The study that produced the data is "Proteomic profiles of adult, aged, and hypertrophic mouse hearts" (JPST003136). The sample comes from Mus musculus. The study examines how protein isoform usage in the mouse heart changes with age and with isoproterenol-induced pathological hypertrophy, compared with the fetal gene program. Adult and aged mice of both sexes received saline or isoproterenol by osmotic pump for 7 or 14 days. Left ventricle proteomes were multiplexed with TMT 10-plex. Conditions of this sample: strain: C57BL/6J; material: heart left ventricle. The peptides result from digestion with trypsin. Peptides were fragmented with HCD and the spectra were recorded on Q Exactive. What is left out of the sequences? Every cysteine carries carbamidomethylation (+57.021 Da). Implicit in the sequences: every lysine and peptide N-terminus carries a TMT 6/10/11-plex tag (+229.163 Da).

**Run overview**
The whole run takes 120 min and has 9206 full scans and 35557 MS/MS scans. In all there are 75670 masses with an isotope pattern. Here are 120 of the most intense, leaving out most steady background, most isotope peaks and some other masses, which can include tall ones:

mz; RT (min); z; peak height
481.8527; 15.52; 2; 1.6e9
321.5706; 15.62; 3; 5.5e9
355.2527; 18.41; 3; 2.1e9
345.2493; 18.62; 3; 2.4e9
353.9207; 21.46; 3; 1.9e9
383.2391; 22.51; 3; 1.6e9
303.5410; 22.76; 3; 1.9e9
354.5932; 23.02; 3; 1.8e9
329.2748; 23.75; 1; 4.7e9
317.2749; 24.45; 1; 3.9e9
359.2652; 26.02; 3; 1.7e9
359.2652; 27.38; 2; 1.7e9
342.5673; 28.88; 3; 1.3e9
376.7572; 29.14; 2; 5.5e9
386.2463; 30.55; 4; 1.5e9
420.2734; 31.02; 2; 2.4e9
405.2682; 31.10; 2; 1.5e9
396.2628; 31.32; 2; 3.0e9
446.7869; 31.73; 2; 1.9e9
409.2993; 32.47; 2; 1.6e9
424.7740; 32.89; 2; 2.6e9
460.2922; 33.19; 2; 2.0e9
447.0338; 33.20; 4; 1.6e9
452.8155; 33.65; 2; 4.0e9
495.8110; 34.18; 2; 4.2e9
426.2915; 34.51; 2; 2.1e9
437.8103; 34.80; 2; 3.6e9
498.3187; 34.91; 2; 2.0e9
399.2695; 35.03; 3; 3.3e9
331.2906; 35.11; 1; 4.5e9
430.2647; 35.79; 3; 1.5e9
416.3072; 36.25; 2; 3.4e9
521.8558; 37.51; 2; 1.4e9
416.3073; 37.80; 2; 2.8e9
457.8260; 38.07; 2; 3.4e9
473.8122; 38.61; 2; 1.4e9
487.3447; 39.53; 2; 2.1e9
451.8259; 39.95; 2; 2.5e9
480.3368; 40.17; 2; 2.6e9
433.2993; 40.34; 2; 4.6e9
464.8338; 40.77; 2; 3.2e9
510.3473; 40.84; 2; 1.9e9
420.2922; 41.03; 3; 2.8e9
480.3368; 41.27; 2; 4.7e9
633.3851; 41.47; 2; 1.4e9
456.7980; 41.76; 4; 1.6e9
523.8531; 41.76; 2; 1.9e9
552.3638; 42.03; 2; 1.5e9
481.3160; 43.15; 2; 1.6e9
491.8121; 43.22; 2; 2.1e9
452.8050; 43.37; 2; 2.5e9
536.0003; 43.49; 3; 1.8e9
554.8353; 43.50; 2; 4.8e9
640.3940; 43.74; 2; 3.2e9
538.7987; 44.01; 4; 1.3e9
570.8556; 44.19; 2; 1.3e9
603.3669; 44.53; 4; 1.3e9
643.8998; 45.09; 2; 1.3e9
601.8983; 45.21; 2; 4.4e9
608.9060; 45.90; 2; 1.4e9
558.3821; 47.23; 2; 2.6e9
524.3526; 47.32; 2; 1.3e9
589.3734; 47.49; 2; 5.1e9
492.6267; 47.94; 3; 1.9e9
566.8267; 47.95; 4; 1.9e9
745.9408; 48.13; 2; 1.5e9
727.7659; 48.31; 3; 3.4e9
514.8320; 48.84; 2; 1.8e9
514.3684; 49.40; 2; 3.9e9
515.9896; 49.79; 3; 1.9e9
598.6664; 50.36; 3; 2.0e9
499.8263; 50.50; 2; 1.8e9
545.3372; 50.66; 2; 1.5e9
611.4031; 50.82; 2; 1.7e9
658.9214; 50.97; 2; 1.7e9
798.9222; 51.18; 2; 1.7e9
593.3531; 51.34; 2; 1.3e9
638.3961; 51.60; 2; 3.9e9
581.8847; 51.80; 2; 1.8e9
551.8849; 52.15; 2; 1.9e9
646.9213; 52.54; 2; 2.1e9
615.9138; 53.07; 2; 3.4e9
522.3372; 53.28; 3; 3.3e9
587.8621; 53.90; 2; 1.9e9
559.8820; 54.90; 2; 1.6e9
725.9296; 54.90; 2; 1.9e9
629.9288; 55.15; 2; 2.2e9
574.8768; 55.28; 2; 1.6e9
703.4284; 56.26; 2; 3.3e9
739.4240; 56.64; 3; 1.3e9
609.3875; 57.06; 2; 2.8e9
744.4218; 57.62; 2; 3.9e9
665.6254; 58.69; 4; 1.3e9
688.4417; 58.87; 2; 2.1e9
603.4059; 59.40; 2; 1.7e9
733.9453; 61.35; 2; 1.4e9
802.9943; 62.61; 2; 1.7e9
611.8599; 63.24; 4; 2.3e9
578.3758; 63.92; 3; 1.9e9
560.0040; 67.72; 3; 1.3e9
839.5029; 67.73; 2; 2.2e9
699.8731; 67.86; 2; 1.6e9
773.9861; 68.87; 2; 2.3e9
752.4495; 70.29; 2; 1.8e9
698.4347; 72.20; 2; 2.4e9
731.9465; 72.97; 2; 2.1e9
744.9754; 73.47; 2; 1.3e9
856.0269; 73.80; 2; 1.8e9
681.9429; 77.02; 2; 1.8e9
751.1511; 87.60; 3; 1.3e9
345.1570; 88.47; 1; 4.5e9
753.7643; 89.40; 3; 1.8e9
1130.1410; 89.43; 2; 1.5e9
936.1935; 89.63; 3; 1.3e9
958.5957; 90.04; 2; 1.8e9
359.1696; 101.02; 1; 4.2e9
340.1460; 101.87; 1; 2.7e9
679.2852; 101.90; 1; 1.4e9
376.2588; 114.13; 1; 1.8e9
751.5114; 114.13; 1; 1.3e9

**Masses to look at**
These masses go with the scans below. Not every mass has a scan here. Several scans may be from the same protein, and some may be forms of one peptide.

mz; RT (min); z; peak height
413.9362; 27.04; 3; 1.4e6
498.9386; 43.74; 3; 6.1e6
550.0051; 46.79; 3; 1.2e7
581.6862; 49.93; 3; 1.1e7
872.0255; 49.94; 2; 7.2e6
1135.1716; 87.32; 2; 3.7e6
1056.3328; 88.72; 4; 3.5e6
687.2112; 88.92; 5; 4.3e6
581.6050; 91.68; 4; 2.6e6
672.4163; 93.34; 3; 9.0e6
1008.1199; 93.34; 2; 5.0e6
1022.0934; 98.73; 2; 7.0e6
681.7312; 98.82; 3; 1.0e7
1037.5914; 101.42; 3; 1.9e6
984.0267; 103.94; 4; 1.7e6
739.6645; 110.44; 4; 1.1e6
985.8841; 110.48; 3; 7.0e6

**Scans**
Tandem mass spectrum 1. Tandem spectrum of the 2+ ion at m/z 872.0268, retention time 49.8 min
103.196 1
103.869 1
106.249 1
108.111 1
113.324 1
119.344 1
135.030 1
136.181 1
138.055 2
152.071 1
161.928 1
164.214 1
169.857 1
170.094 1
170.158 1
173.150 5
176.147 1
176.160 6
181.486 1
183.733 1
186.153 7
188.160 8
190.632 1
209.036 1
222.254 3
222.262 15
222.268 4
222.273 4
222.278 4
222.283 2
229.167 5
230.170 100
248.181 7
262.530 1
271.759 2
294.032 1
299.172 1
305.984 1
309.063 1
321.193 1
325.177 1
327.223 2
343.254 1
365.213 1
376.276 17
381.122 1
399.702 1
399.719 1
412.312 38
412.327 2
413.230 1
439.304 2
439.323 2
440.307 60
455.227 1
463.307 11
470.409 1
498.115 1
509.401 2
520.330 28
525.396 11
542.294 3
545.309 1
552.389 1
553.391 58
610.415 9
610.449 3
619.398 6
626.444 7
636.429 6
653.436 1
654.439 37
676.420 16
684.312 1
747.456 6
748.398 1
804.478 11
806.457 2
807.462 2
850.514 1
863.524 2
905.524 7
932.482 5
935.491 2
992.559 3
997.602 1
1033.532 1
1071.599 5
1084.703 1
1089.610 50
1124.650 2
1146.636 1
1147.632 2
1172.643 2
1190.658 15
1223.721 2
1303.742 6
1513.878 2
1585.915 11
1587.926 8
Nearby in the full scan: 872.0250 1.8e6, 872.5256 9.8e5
Top candidate: PILTPSTGAGVGSK
Reliability: 99%
From: Collagen alpha-3(VI) chain (Col6a3, E9PWQ3)
Peak labels:
cleaved tag 230.170
b1 327.223
y1 376.276
a2 412.312
b2 440.307
y2 463.307
y3 520.330
a3 525.396
y10^2 545.309
b3 553.391
y4 619.398
a4 626.444
b4-18 636.429
b4 654.439
y5 676.420
y6 747.456
y7 804.478
y8 905.524
y9 992.559
y10-18 1071.599
y10 1089.610
b10 1124.650
y11-18 1172.643
y11 1190.658
b11 1223.721
y12 1303.742

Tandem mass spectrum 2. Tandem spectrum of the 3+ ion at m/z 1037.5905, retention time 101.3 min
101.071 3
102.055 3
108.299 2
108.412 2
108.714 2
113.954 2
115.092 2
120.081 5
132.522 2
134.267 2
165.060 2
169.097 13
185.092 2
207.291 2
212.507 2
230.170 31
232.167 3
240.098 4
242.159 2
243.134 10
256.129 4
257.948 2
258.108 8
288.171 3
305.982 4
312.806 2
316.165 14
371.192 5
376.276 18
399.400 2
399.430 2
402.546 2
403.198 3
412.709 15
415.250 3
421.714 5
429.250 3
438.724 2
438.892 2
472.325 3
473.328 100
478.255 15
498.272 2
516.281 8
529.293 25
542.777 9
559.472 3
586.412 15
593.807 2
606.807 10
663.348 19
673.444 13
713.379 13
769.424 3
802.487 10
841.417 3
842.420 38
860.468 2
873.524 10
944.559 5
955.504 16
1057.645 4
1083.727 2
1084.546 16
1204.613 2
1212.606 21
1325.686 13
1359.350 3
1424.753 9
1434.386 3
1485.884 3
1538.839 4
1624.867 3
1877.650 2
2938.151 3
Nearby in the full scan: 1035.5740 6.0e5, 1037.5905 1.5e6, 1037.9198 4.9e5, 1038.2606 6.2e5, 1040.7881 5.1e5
Top candidate: NANPSELEQIVLSPAFILAAESLPK with an M+1 precursor
Reliability: 99%
From: Collagen alpha-3(VI) chain (Col6a3, E9PWQ3)
Peak labels:
Q immonium 101.071
E immonium 102.055
F immonium 120.081
internal PA 169.097
internal PS 185.092
cleaved tag 230.170
internal EQ-18 240.098
internal EL 243.134
internal SPA 256.129
internal EQ 258.108
internal PAF 316.165
internal LEQ 371.192
y1 376.276
internal SPAF 403.198
b2 415.250
internal PAFI 429.250
y2 473.328
b3 529.293
y3 586.412
y4 673.444
b5 713.379
y5 802.487
b6 842.420
y6 873.524
y7 944.559
b7 955.504
y8 1057.645
b8 1084.546
b9 1212.606
b10 1325.686
b11 1424.753
y12 1485.884
b13 1624.867

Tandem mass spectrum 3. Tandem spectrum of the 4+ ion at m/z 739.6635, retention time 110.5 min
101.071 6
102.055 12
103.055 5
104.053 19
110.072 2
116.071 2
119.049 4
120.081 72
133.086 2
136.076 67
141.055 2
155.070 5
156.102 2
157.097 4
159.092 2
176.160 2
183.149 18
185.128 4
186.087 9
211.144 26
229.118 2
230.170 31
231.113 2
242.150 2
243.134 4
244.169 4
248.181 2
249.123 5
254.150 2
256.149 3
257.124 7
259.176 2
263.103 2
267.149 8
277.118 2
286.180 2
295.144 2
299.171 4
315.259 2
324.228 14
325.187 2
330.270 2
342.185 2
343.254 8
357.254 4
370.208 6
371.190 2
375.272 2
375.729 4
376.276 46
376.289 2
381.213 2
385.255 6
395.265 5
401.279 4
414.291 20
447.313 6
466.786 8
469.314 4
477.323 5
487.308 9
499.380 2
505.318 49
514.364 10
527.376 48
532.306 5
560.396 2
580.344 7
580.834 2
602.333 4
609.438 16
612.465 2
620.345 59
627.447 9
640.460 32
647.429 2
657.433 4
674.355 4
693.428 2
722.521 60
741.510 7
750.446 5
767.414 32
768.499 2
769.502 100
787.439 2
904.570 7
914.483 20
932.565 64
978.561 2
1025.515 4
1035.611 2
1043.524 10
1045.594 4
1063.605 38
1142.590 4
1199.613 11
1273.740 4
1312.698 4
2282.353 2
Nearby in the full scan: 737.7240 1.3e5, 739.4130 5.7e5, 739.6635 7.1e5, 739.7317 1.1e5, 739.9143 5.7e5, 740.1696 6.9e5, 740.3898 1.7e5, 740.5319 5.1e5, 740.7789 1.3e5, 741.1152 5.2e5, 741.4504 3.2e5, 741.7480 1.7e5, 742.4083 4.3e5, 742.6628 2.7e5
Top candidate: LAIIEYMPLLAGQLGVEFFDEK with an M+1 precursor
Reliability: 90%
Other possibilities: LAIIEYMPLLAGQ(deam)LGVEFFDEK, probability 5%
Deamidation and a 13C precursor both add about 1 Da.
From: Serine/threonine-protein phosphatase 2A 65 kDa regulatory subunit A alpha isoform (Ppp2r1a, Q76MZ3) (or a close relative)
Peak labels (first sequence):
Q immonium 101.071
E immonium 102.055
M immonium 104.053
F immonium 120.081
Y immonium 136.076
internal GV 157.097
internal PL-28 183.149
internal AI 185.128
internal GQ 186.087
internal PL 211.144
internal VE 229.118
cleaved tag 230.170
internal QL 242.150
internal IE 243.134
internal EF-28 249.123
internal AGQ 257.124
internal FD 263.103
internal FF-28 267.149
internal EF 277.118
internal FF 295.144
internal GQL 299.171
a1 315.259
internal PLL 324.228
internal MPL 342.185
b1 343.254
internal LAGQ 370.208
y1 376.276
internal PLLA 395.265
b2 414.291
y2-18 487.308
a3 499.380
y2 505.318
b3 527.376
internal PLLAGQ 580.344
y3-18 602.333
a4 612.465
y3 620.345
b4 640.460
a5 741.510
y4 767.414
b5 769.502
a6 904.570
y5 914.483
b6 932.565
y6-18 1025.515
a7 1035.611
y6 1043.524
b7-18 1045.594
b7 1063.605
y7 1142.590
y8 1199.613
b9 1273.740
y9 1312.698

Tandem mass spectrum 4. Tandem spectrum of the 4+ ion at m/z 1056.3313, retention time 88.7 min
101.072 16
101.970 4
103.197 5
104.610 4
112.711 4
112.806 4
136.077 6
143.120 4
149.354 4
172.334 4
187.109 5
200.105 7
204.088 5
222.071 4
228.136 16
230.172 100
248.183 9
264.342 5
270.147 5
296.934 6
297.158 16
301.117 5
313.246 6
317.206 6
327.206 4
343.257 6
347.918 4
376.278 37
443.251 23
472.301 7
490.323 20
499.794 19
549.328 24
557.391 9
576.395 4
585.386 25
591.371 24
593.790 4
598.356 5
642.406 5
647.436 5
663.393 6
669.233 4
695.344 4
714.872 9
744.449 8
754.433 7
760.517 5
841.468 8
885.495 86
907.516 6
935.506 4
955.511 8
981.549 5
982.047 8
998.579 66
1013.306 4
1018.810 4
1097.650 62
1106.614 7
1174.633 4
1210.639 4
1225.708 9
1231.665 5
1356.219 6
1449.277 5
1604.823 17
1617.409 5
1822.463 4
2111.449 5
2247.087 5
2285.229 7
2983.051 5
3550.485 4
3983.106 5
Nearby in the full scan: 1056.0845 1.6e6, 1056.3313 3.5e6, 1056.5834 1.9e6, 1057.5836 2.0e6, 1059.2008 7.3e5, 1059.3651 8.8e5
Top candidate: LEIGQDLVQVSVAQYADTVKPEFYLNSYTNK with an M+2 precursor
Reliability: 85%
Other possibilities: LEIGQDLVQVSVAQ(deam)YADTVKPEFYLNSYTNK with an M+1 precursor, probability 15%
Deamidation and a 13C precursor both add about 1 Da.
From: Collagen alpha-3(VI) chain (Col6a3, E9PWQ3)
Peak labels (first sequence):
Q immonium 101.072
Y immonium 136.077
internal VS 187.109
internal AQ 200.105
internal VQ 228.136
cleaved tag 230.172
internal GQD 301.117
internal VQV 327.206
b1 343.257
y1 376.278
b2 472.301
y2 490.323
a3 557.391
b3 585.386
y3 591.371
b4 642.406
y4 754.433
y5 841.468
b6 885.495
y6 955.511
y12^2 981.549
y12^2 isotope 982.047
b7 998.579
b8 1097.650
y16^2 1174.633
b9 1225.708
y8 1231.665
y11 1604.823

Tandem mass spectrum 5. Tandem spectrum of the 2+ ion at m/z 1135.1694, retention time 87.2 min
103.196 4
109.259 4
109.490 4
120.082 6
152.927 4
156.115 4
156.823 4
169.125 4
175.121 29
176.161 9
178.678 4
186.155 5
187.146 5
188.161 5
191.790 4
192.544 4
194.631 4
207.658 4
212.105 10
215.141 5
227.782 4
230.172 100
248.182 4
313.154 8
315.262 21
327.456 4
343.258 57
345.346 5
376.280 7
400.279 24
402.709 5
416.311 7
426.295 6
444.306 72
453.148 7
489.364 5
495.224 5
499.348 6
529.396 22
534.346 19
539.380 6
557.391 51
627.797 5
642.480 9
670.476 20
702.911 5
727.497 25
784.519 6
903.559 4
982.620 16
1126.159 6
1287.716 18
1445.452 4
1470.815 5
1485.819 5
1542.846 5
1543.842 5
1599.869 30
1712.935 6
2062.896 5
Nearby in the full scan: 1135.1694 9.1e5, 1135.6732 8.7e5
Top candidate: LTLLGGPTPNTGAALEFVLR
Reliability: 90%
From: Collagen alpha-3(VI) chain (Col6a3, E9PWQ3)
Peak labels:
F immonium 120.082
y1 175.121
internal TL-28 187.146
internal PN 212.105
internal TL 215.141
cleaved tag 230.172
internal TPN 313.154
a1 315.262
b1 343.258
a2 416.311
b2-18 426.295
b2 444.306
a3 529.396
y4 534.346
b3-18 539.380
b3 557.391
a4 642.480
b4 670.476
b5 727.497
b6 784.519
b8 982.620
precursor-18^2 1126.159
y12 1287.716
y14 1485.819
y15 1542.846
y15 isotope 1543.842
y16 1599.869
y17 1712.935

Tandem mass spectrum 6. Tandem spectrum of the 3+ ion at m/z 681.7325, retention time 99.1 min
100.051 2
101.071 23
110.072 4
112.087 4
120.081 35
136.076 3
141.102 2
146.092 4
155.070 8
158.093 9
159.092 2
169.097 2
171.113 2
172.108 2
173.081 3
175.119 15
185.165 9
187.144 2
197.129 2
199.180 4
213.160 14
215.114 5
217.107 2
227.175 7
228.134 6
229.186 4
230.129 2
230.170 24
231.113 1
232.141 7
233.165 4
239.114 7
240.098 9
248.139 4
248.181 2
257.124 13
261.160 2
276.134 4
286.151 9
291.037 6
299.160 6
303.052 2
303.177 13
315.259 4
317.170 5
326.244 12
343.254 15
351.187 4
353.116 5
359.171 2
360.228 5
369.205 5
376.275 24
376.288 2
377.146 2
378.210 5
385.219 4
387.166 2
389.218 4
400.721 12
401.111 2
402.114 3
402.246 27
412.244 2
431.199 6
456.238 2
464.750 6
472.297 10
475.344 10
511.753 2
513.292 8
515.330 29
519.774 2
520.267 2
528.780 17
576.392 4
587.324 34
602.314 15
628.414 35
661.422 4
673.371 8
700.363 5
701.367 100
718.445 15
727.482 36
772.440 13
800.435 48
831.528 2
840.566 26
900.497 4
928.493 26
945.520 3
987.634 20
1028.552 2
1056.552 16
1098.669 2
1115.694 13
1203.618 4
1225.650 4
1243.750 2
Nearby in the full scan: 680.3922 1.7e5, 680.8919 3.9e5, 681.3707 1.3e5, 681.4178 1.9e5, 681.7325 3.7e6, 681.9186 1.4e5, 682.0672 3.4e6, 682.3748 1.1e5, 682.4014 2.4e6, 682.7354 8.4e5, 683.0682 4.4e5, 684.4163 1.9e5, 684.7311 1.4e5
Top candidate: IEDNVQQFLVLLVAGR
Reliability: 99%
From: Collagen alpha-3(VI) chain (Col6a3, E9PWQ3)
Peak labels:
Q immonium 101.071
R-17 immonium 112.087
F immonium 120.081
y1-17 158.093
internal VA 171.113
y1 175.119
internal LV-28 185.165
internal LL-28 199.180
internal LV 213.160
y2-17 215.114
internal LL 227.175
internal VQ 228.134
cleaved tag 230.170
y2 232.141
internal FL-28 233.165
internal QF-28 248.139
internal QQ 257.124
internal FL 261.160
internal QF 276.134
y3-17 286.151
y3 303.177
a1 315.259
internal LVL 326.244
b1 343.254
internal FLV 360.228
y4-17 385.219
internal QFL 389.218
y4 402.246
b2 472.297
y5 515.330
b3 587.324
y6 628.414
a4 673.371
b4 701.367
y7 727.482
a5 772.440
b5 800.435
y8 840.566
a6 900.497
b6 928.493
y9 987.634
a7 1028.552
b7 1056.552
y10-17 1098.669
y10 1115.694
b8 1203.618
y11 1243.750

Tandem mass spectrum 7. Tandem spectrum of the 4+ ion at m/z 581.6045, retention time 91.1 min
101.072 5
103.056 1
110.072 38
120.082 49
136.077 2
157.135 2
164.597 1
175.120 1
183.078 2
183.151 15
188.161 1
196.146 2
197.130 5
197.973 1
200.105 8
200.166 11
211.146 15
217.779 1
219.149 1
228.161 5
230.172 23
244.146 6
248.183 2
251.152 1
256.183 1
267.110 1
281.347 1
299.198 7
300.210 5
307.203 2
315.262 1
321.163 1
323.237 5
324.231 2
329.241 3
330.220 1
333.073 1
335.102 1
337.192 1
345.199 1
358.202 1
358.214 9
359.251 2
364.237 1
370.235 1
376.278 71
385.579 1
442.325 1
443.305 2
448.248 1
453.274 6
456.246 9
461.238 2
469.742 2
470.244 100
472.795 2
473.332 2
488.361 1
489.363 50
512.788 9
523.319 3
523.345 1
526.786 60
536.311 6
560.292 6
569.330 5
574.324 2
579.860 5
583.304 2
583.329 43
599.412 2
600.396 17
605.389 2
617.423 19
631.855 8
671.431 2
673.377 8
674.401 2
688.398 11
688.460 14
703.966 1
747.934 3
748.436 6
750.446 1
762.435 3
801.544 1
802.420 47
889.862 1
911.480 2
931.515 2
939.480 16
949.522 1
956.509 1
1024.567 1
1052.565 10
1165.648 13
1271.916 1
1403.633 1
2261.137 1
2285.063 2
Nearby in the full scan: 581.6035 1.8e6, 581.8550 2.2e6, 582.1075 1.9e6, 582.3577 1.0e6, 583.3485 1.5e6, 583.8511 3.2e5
Top candidate: DNTIEHLLPLFLAQLK
Reliability: 90%
From: Serine/threonine-protein phosphatase 2A 65 kDa regulatory subunit A alpha isoform (Ppp2r1a, Q76MZ3)
Peak labels:
Q immonium 101.072
H immonium 110.072
F immonium 120.082
internal LP-28 183.151
internal AQ 200.105
internal LP 211.146
cleaved tag 230.172
internal HL 251.152
internal EH 267.110
internal LLP 324.231
b1 345.199
internal PLF 358.214
y1-17 359.251
internal HLL 364.237
y1 376.278
b6-18^2 461.238
b6^2 470.244
y2 489.363
b7^2 526.786
b3 560.292
b8-18^2 574.324
b8^2 583.329
y3-18 599.412
y3-17 600.396
y3 617.423
b9^2 631.855
y4-17 671.431
b4 673.377
b10^2 688.398
y4 688.460
y5 801.544
b5 802.420
a6 911.480
b6 939.480
a7 1024.567
b7 1052.565
b8 1165.648

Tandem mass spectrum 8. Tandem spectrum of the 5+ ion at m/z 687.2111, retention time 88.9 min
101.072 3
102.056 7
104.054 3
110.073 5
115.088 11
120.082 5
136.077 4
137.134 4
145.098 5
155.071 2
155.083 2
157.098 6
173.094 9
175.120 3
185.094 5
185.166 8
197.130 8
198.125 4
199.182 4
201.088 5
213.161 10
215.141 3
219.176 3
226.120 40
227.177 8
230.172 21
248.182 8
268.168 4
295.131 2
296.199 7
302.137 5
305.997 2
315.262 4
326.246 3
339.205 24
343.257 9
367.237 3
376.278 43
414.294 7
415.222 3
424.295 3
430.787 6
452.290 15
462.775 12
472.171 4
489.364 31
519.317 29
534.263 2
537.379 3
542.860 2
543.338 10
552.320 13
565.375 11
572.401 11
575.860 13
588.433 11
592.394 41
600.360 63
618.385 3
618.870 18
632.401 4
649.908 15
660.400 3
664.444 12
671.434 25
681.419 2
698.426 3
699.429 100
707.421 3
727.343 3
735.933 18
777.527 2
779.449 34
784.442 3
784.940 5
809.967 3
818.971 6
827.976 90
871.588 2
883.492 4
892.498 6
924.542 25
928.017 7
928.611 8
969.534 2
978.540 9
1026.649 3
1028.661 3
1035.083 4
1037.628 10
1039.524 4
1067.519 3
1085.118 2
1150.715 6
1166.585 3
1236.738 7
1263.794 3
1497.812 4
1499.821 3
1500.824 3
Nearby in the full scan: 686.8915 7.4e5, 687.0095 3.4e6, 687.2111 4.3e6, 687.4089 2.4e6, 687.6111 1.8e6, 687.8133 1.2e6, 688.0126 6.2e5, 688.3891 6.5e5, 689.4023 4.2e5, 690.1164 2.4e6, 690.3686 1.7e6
Top candidate: IAEGVPQLLIVLTAEPSGDDVRGPSVVLK with an M+1 precursor
Reliability: 90%
From: Collagen alpha-3(VI) chain (Col6a3, E9PWQ3)
Peak labels:
Q immonium 101.072
E immonium 102.056
internal TA-28 145.098
internal GP 155.083
internal GV 157.098
internal TA 173.094
internal PS 185.094
internal IV-28 185.166
internal VP 197.130
internal PQ-28 198.125
internal LL-28 199.182
internal AE 201.088
internal IV 213.161
internal LT 215.141
internal PQ 226.120
internal LL 227.177
cleaved tag 230.172
internal TAE 302.137
a1 315.262
internal LIV 326.246
internal PQL 339.205
b1 343.257
y1 376.278
b2 414.294
internal LTAE 415.222
internal PQLL 452.290
internal PSGDD 472.171
y2 489.364
y8^2 542.860
b3 543.338
y14^3 552.320
internal PQLLI 565.375
y3 588.433
y9^2 592.394
b4 600.360
y10^2 649.908
internal PQLLIV 664.444
a5 671.434
b5-18 681.419
b5 699.429
y11^2 707.421
y12^2 735.933
y13^2 779.449
y14-18^2 818.971
y14^2 827.976
y6 871.588
y15-18^2 883.492
y15^2 892.498
b7 924.542
y16^2 928.017
y7 928.611
y17-18^2 969.534
y17^2 978.540
y18^2 1035.083
b8 1037.628
b9 1150.715
b10 1263.794

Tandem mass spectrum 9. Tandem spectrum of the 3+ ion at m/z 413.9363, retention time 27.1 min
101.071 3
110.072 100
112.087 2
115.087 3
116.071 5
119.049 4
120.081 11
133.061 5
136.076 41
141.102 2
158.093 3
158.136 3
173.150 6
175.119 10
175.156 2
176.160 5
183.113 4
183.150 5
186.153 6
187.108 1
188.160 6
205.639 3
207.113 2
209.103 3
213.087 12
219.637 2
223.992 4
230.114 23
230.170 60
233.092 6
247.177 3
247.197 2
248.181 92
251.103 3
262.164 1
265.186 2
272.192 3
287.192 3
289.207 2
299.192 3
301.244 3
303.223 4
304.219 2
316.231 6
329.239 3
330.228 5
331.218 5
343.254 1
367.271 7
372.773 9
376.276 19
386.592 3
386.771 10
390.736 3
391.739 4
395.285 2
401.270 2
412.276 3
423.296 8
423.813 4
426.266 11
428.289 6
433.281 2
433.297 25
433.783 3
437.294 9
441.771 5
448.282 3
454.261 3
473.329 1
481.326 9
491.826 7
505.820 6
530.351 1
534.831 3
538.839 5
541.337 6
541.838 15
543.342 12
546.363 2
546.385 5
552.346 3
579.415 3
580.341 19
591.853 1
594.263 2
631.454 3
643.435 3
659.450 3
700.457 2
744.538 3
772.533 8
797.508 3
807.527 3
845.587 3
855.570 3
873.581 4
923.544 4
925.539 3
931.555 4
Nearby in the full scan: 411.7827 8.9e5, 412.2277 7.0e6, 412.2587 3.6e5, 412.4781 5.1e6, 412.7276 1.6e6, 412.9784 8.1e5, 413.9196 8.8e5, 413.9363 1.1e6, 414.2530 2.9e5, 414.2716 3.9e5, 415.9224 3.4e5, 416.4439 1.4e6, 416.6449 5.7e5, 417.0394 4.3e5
Top candidate: GRPGPLGK
Reliability: 90%
From: Liprin-alpha 1 (Ppfia1, B8QI33)
Peak labels:
R-17 immonium 112.087
cleaved tag 230.170
b3-17^2 262.164
b1 287.192
y1 376.276
b2-17 426.266
y2 433.297
y3 546.385
b4-17 580.341
y4 643.435
y5 700.457
y6 797.508

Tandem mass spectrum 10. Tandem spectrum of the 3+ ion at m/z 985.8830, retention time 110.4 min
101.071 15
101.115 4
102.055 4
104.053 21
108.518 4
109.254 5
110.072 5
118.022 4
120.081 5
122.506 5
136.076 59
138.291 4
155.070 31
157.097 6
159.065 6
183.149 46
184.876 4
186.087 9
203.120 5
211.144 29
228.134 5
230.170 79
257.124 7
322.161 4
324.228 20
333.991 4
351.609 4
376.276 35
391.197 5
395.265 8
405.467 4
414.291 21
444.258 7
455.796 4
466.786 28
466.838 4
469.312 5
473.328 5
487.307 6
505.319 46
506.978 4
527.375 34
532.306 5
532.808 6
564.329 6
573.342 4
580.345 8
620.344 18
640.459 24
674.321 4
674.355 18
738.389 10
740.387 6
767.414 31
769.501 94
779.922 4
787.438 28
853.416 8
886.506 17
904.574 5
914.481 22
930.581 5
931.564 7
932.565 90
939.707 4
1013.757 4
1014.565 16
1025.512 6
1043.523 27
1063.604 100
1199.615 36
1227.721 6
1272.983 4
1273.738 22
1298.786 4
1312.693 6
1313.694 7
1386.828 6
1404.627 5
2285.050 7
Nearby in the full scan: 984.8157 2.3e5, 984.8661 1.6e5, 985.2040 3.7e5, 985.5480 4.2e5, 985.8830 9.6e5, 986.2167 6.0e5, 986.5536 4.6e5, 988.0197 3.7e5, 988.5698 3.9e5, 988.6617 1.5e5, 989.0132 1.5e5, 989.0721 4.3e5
Top candidate: LAIIEYMPLLAGQLGVEFFDEK with an M+1 precursor
Reliability: 95%
From: Serine/threonine-protein phosphatase 2A 65 kDa regulatory subunit A alpha isoform (Ppp2r1a, Q76MZ3) (or a close relative)
Peak labels:
Q immonium 101.071
E immonium 102.055
M immonium 104.053
F immonium 120.081
Y immonium 136.076
internal GV 157.097
internal PL-28 183.149
internal GQ 186.087
internal PL 211.144
cleaved tag 230.170
internal AGQ 257.124
internal PLL 324.228
y1 376.276
internal PLLA 395.265
b2 414.291
y2-18 487.307
y2 505.319
b3 527.375
internal PLLAGQ 580.345
y3 620.344
b4 640.459
y11-18^2 740.387
y4 767.414
b5 769.501
a6 904.574
y5 914.481
b6 932.565
y6-18 1025.512
y6 1043.523
b7 1063.604
y8 1199.615
b9 1273.738
y9 1312.693
y9 isotope 1313.694
b10 1386.828

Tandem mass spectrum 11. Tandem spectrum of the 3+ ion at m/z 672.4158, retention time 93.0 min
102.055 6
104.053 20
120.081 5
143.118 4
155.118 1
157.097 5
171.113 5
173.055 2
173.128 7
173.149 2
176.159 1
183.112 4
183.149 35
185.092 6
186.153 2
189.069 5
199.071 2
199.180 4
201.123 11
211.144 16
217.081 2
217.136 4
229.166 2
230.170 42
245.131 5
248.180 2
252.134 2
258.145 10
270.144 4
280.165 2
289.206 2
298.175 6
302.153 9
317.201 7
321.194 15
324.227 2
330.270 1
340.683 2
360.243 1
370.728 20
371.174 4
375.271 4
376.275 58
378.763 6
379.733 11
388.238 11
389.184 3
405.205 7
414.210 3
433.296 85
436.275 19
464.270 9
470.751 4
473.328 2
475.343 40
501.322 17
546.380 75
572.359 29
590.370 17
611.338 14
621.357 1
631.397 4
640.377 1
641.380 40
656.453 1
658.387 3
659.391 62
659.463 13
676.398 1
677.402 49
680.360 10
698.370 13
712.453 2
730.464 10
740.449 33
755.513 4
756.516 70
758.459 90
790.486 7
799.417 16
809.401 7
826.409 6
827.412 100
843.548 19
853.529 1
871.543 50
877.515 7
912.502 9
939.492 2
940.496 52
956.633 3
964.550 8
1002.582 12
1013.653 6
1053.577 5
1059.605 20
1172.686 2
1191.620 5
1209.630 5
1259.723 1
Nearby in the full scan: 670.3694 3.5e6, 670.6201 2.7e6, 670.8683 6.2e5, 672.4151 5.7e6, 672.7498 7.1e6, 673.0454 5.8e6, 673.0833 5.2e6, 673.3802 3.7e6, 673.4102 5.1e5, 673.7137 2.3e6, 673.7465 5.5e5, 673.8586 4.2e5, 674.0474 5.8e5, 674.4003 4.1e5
Top candidate: SALASVIMGLSPILGK
Reliability: 99%
From: Serine/threonine-protein phosphatase 2A 65 kDa regulatory subunit A alpha isoform (Ppp2r1a, Q76MZ3)
Peak labels:
M immonium 104.053
internal GL-28 143.118
internal SP-28 157.097
internal GL 171.113
internal LS-28 173.128
internal LS-18 183.112
internal PI-28 183.149
internal SP 185.092
internal MG 189.069
internal LS 201.123
internal PI 211.144
internal IM-28 217.136
cleaved tag 230.170
internal IM 245.131
internal ASV 258.145
internal LSP-18 280.165
a1 289.206
internal LSP 298.175
internal IMG 302.153
b1 317.201
internal PIL 324.227
a2 360.243
y1 376.275
y5^2 378.763
b2 388.238
internal MGLS 389.184
y2 433.296
a3 473.328
b3 501.322
y3 546.380
b4 572.359
a5 631.397
b5-18 641.380
b5 659.391
y4 659.463
a6 730.464
b6-18 740.449
y5 756.516
b6 758.459
y6 843.548
b7-18 853.529
b7 871.543
y7 956.633
b8 1002.582
y8 1013.653
b9 1059.605
b10 1172.686
b11 1259.723
Probable second peptide in the scan: SFFSEIISSISDVK [z=3] - b2 464.270, y2 475.343, y3 590.370, b3 611.338, y4 677.402, b4 698.370, y5 790.486, b5 827.412, y6 877.515, b6 940.496, y7 964.550, b7 1053.577

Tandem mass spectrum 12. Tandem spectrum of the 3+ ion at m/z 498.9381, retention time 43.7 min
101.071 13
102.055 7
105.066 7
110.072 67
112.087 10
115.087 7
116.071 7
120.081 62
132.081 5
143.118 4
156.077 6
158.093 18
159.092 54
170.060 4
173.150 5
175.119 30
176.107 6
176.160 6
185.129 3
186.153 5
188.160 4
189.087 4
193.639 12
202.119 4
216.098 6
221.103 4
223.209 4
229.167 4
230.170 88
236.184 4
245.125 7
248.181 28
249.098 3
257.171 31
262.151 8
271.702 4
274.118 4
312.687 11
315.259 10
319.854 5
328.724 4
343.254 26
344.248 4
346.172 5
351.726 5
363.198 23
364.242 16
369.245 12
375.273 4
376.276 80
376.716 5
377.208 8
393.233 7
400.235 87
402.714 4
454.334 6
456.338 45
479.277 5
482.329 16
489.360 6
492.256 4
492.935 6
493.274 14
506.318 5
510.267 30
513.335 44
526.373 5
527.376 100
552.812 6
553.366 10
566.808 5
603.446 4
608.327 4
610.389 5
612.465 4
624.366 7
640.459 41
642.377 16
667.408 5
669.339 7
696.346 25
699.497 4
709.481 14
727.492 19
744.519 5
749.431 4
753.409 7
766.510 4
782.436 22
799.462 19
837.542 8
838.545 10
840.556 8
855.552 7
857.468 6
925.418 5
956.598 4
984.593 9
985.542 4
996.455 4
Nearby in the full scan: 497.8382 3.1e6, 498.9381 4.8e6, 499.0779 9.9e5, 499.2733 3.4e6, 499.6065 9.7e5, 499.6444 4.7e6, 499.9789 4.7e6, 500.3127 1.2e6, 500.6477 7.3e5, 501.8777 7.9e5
Top candidate: RLAGGDWFTSR
Reliability: 99%
From: Serine/threonine-protein phosphatase 2A 65 kDa regulatory subunit A alpha isoform (Ppp2r1a, Q76MZ3)
Peak labels:
R-17 immonium 112.087
F immonium 120.081
y1-17 158.093
W immonium 159.092
y1 175.119
b1^2 193.639
cleaved tag 230.170
y2-17 245.125
y2 262.151
y3-17 346.172
y3 363.198
b6^2 400.235
b2-17 482.329
y4-18 492.256
precursor-18^3 492.935
b7^2 493.274
y4 510.267
b3-17 553.366
b8^2 566.808
b9-18^2 608.327
b4-17 610.389
b5-17 667.408
y5 696.346
b6-17 782.436
b6 799.462
y8 925.418
b7 985.542
y9 996.455
Probable second peptide in the scan: LLALSQEHK [z=3] - y1 376.276, b2 456.338, y2 513.335, b3 527.376, b4 640.459, y3 642.377, b5 727.492, b6 855.552, y5 857.468, b7 984.593

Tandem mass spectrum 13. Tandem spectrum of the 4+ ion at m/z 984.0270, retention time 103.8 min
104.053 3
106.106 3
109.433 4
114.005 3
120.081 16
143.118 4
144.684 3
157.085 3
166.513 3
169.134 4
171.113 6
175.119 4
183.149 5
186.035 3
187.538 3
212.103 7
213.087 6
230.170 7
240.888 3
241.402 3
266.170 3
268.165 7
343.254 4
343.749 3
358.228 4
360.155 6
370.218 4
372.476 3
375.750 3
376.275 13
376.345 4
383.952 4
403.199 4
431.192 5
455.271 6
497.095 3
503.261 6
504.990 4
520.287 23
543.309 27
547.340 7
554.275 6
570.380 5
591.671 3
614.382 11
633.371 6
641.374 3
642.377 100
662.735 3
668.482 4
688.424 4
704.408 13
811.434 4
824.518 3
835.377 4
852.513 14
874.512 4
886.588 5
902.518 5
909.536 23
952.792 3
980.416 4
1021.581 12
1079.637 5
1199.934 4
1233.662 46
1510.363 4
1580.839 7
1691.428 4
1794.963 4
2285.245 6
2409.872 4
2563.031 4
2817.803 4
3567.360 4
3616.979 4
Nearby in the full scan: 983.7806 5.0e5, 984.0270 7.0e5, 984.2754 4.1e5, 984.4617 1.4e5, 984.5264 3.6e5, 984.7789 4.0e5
Top candidate: QGGAVPIGIGIGNADISEMQTISFIPDFAVAIPTFR with an M+1 precursor
Reliability: 80%
Other possibilities: QGGAVPIGIGIGN(deam)ADISEMQTISFIPDFAVAIPTFR, probability 5%; anything else, probability 15%
Deamidation and a 13C precursor both add about 1 Da.
From: Collagen alpha-3(VI) chain (Col6a3, E9PWQ3)
Peak labels (first sequence):
M immonium 104.053
F immonium 120.081
internal AV-28 143.118
internal AV 171.113
y1 175.119
internal PD 213.087
cleaved tag 230.170
internal AVP 268.165
b1 358.228
internal PDF 360.155
internal PDFA 431.192
y4-17 503.261
y4 520.287
b4 543.309
a5 614.382
y5 633.371
b5 642.377
y6 704.408
a7 824.518
b7 852.513
y8 874.512
b8 909.536
y9 1021.581
b10 1079.637
y11 1233.662
y14 1580.839
y16 1794.963

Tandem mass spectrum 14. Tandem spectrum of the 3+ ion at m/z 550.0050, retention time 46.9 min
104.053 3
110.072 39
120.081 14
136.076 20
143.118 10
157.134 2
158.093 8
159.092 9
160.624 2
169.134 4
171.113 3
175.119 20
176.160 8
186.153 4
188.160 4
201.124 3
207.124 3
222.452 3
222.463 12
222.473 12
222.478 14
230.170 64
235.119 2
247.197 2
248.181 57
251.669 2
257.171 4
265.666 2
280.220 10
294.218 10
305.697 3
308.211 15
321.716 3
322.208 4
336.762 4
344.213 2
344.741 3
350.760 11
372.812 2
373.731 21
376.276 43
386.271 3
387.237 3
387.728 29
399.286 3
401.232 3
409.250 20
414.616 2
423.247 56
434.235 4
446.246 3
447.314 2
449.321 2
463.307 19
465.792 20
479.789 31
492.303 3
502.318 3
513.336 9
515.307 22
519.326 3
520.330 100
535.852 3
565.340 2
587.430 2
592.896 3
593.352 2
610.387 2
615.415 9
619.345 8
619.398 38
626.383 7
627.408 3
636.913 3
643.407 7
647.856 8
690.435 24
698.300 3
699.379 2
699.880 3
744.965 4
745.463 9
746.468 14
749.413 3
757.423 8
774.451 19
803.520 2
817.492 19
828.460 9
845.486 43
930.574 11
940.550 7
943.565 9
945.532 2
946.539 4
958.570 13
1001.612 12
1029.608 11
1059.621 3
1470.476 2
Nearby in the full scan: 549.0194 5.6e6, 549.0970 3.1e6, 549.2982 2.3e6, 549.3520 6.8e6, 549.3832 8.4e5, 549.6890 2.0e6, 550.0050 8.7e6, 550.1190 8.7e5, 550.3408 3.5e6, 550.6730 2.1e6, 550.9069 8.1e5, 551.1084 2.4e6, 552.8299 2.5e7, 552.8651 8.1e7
Top candidate: RGSIMALAVGSK
Reliability: 99%
From: Collagen alpha-3(VI) chain (Col6a3, E9PWQ3)
Peak labels:
M immonium 104.053
internal AV-28 143.118
internal AV 171.113
internal SI 201.124
cleaved tag 230.170
b3^2 265.666
b4^2 322.208
y1 376.276
b1 386.271
b5^2 387.728
b6^2 423.247
y2 463.307
b7^2 479.789
y3-18 502.318
b8^2 515.307
y3 520.330
b10^2 593.352
a4 615.415
y4 619.398
b4-17 626.383
b4 643.407
y5 690.435
b5-17 757.423
b5 774.451
y6 803.520
a6 817.492
b6-17 828.460
b6 845.486
a7 930.574
b7 958.570
a8 1001.612
b8 1029.608

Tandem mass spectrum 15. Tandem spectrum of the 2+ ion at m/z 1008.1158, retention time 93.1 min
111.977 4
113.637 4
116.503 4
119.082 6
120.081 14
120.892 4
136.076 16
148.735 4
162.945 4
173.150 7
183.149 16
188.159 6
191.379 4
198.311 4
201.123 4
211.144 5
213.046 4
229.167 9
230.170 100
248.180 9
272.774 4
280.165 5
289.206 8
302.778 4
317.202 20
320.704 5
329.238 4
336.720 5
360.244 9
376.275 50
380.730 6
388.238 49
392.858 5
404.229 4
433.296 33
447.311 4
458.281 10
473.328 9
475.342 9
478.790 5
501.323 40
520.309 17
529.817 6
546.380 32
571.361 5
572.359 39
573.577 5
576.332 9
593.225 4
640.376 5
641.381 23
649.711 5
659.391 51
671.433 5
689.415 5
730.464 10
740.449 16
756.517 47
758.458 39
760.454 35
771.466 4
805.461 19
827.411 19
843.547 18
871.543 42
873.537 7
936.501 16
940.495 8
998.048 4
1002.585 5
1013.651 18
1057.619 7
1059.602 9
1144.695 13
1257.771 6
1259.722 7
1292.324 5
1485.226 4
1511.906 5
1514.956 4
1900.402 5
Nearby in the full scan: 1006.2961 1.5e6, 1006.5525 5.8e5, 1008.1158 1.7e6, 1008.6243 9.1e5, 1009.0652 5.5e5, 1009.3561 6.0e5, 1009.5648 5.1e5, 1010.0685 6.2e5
Same neutral mass as scan 11, at another charge and at about the same time. Shared peaks include that scan's b9, b11, y1, y2, y3, y5, y6 and y8.
Top candidate: SALASVIMGLSPILGK
Reliability: 90%
From: Serine/threonine-protein phosphatase 2A 65 kDa regulatory subunit A alpha isoform (Ppp2r1a, Q76MZ3)
Peak labels:
internal PI-28 183.149
internal LS 201.123
internal PI 211.144
cleaved tag 230.170
a1 289.206
b1 317.202
a2 360.244
y1 376.275
b2 388.238
y2 433.296
a3 473.328
b3 501.323
y3 546.380
b4 572.359
b5-18 641.381
b5 659.391
a6 730.464
b6-18 740.449
y5 756.517
b6 758.458
y6 843.547
b7 871.543
b8 1002.585
y8 1013.651
b9 1059.602
y9 1144.695
y10 1257.771
b11 1259.722

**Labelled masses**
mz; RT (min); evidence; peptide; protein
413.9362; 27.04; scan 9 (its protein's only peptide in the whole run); GRPGPLGK; Ppfia1 (rests on one peptide)
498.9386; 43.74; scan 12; RLAGGDWFTSR; Ppp2r1a
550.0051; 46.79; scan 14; RGSIMALAVGSK; Col6a3
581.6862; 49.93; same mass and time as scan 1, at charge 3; PILTPSTGAGVGSK; Col6a3
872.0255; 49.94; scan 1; PILTPSTGAGVGSK; Col6a3
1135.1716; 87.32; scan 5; LTLLGGPTPNTGAALEFVLR; Col6a3
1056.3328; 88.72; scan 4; LEIGQDLVQVSVAQYADTVKPEFYLNSYTNK with an M+2 precursor; Col6a3
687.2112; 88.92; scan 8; IAEGVPQLLIVLTAEPSGDDVRGPSVVLK with an M+1 precursor; Col6a3
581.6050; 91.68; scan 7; DNTIEHLLPLFLAQLK; Ppp2r1a
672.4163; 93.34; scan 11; SALASVIMGLSPILGK; Ppp2r1a
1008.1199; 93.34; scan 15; SALASVIMGLSPILGK; Ppp2r1a
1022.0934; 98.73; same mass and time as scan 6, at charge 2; IEDNVQQFLVLLVAGR; Col6a3
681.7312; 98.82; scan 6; IEDNVQQFLVLLVAGR; Col6a3
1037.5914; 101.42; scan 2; NANPSELEQIVLSPAFILAAESLPK with an M+1 precursor; Col6a3
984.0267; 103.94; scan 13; QGGAVPIGIGIGNADISEMQTISFIPDFAVAIPTFR with an M+1 precursor (uncertain); Col6a3
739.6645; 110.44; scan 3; LAIIEYMPLLAGQLGVEFFDEK with an M+1 precursor; Ppp2r1a (or a close relative)
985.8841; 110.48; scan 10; LAIIEYMPLLAGQLGVEFFDEK with an M+1 precursor; Ppp2r1a (or a close relative)

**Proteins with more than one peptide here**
- Scans 1, 2, 4, 5, 6, 8, 13 and 14: 8 peptides of Collagen alpha-3(VI) chain (Col6a3, E9PWQ3). These scans cover residues 474-504, 573-584, 935-950, 976-1000, 1095-1114, 1125-1189 and 1215-1228 of its 3284 residues.
- Scans 3, 7, 10, 11, 12 and 15: 4 peptides of Serine/threonine-protein phosphatase 2A 65 kDa regulatory subunit A alpha isoform (Ppp2r1a, Q76MZ3). These scans cover residues 134-144, 343-374 and 421-442 of its 589 residues. 1 of the peptides could also come from a close relative.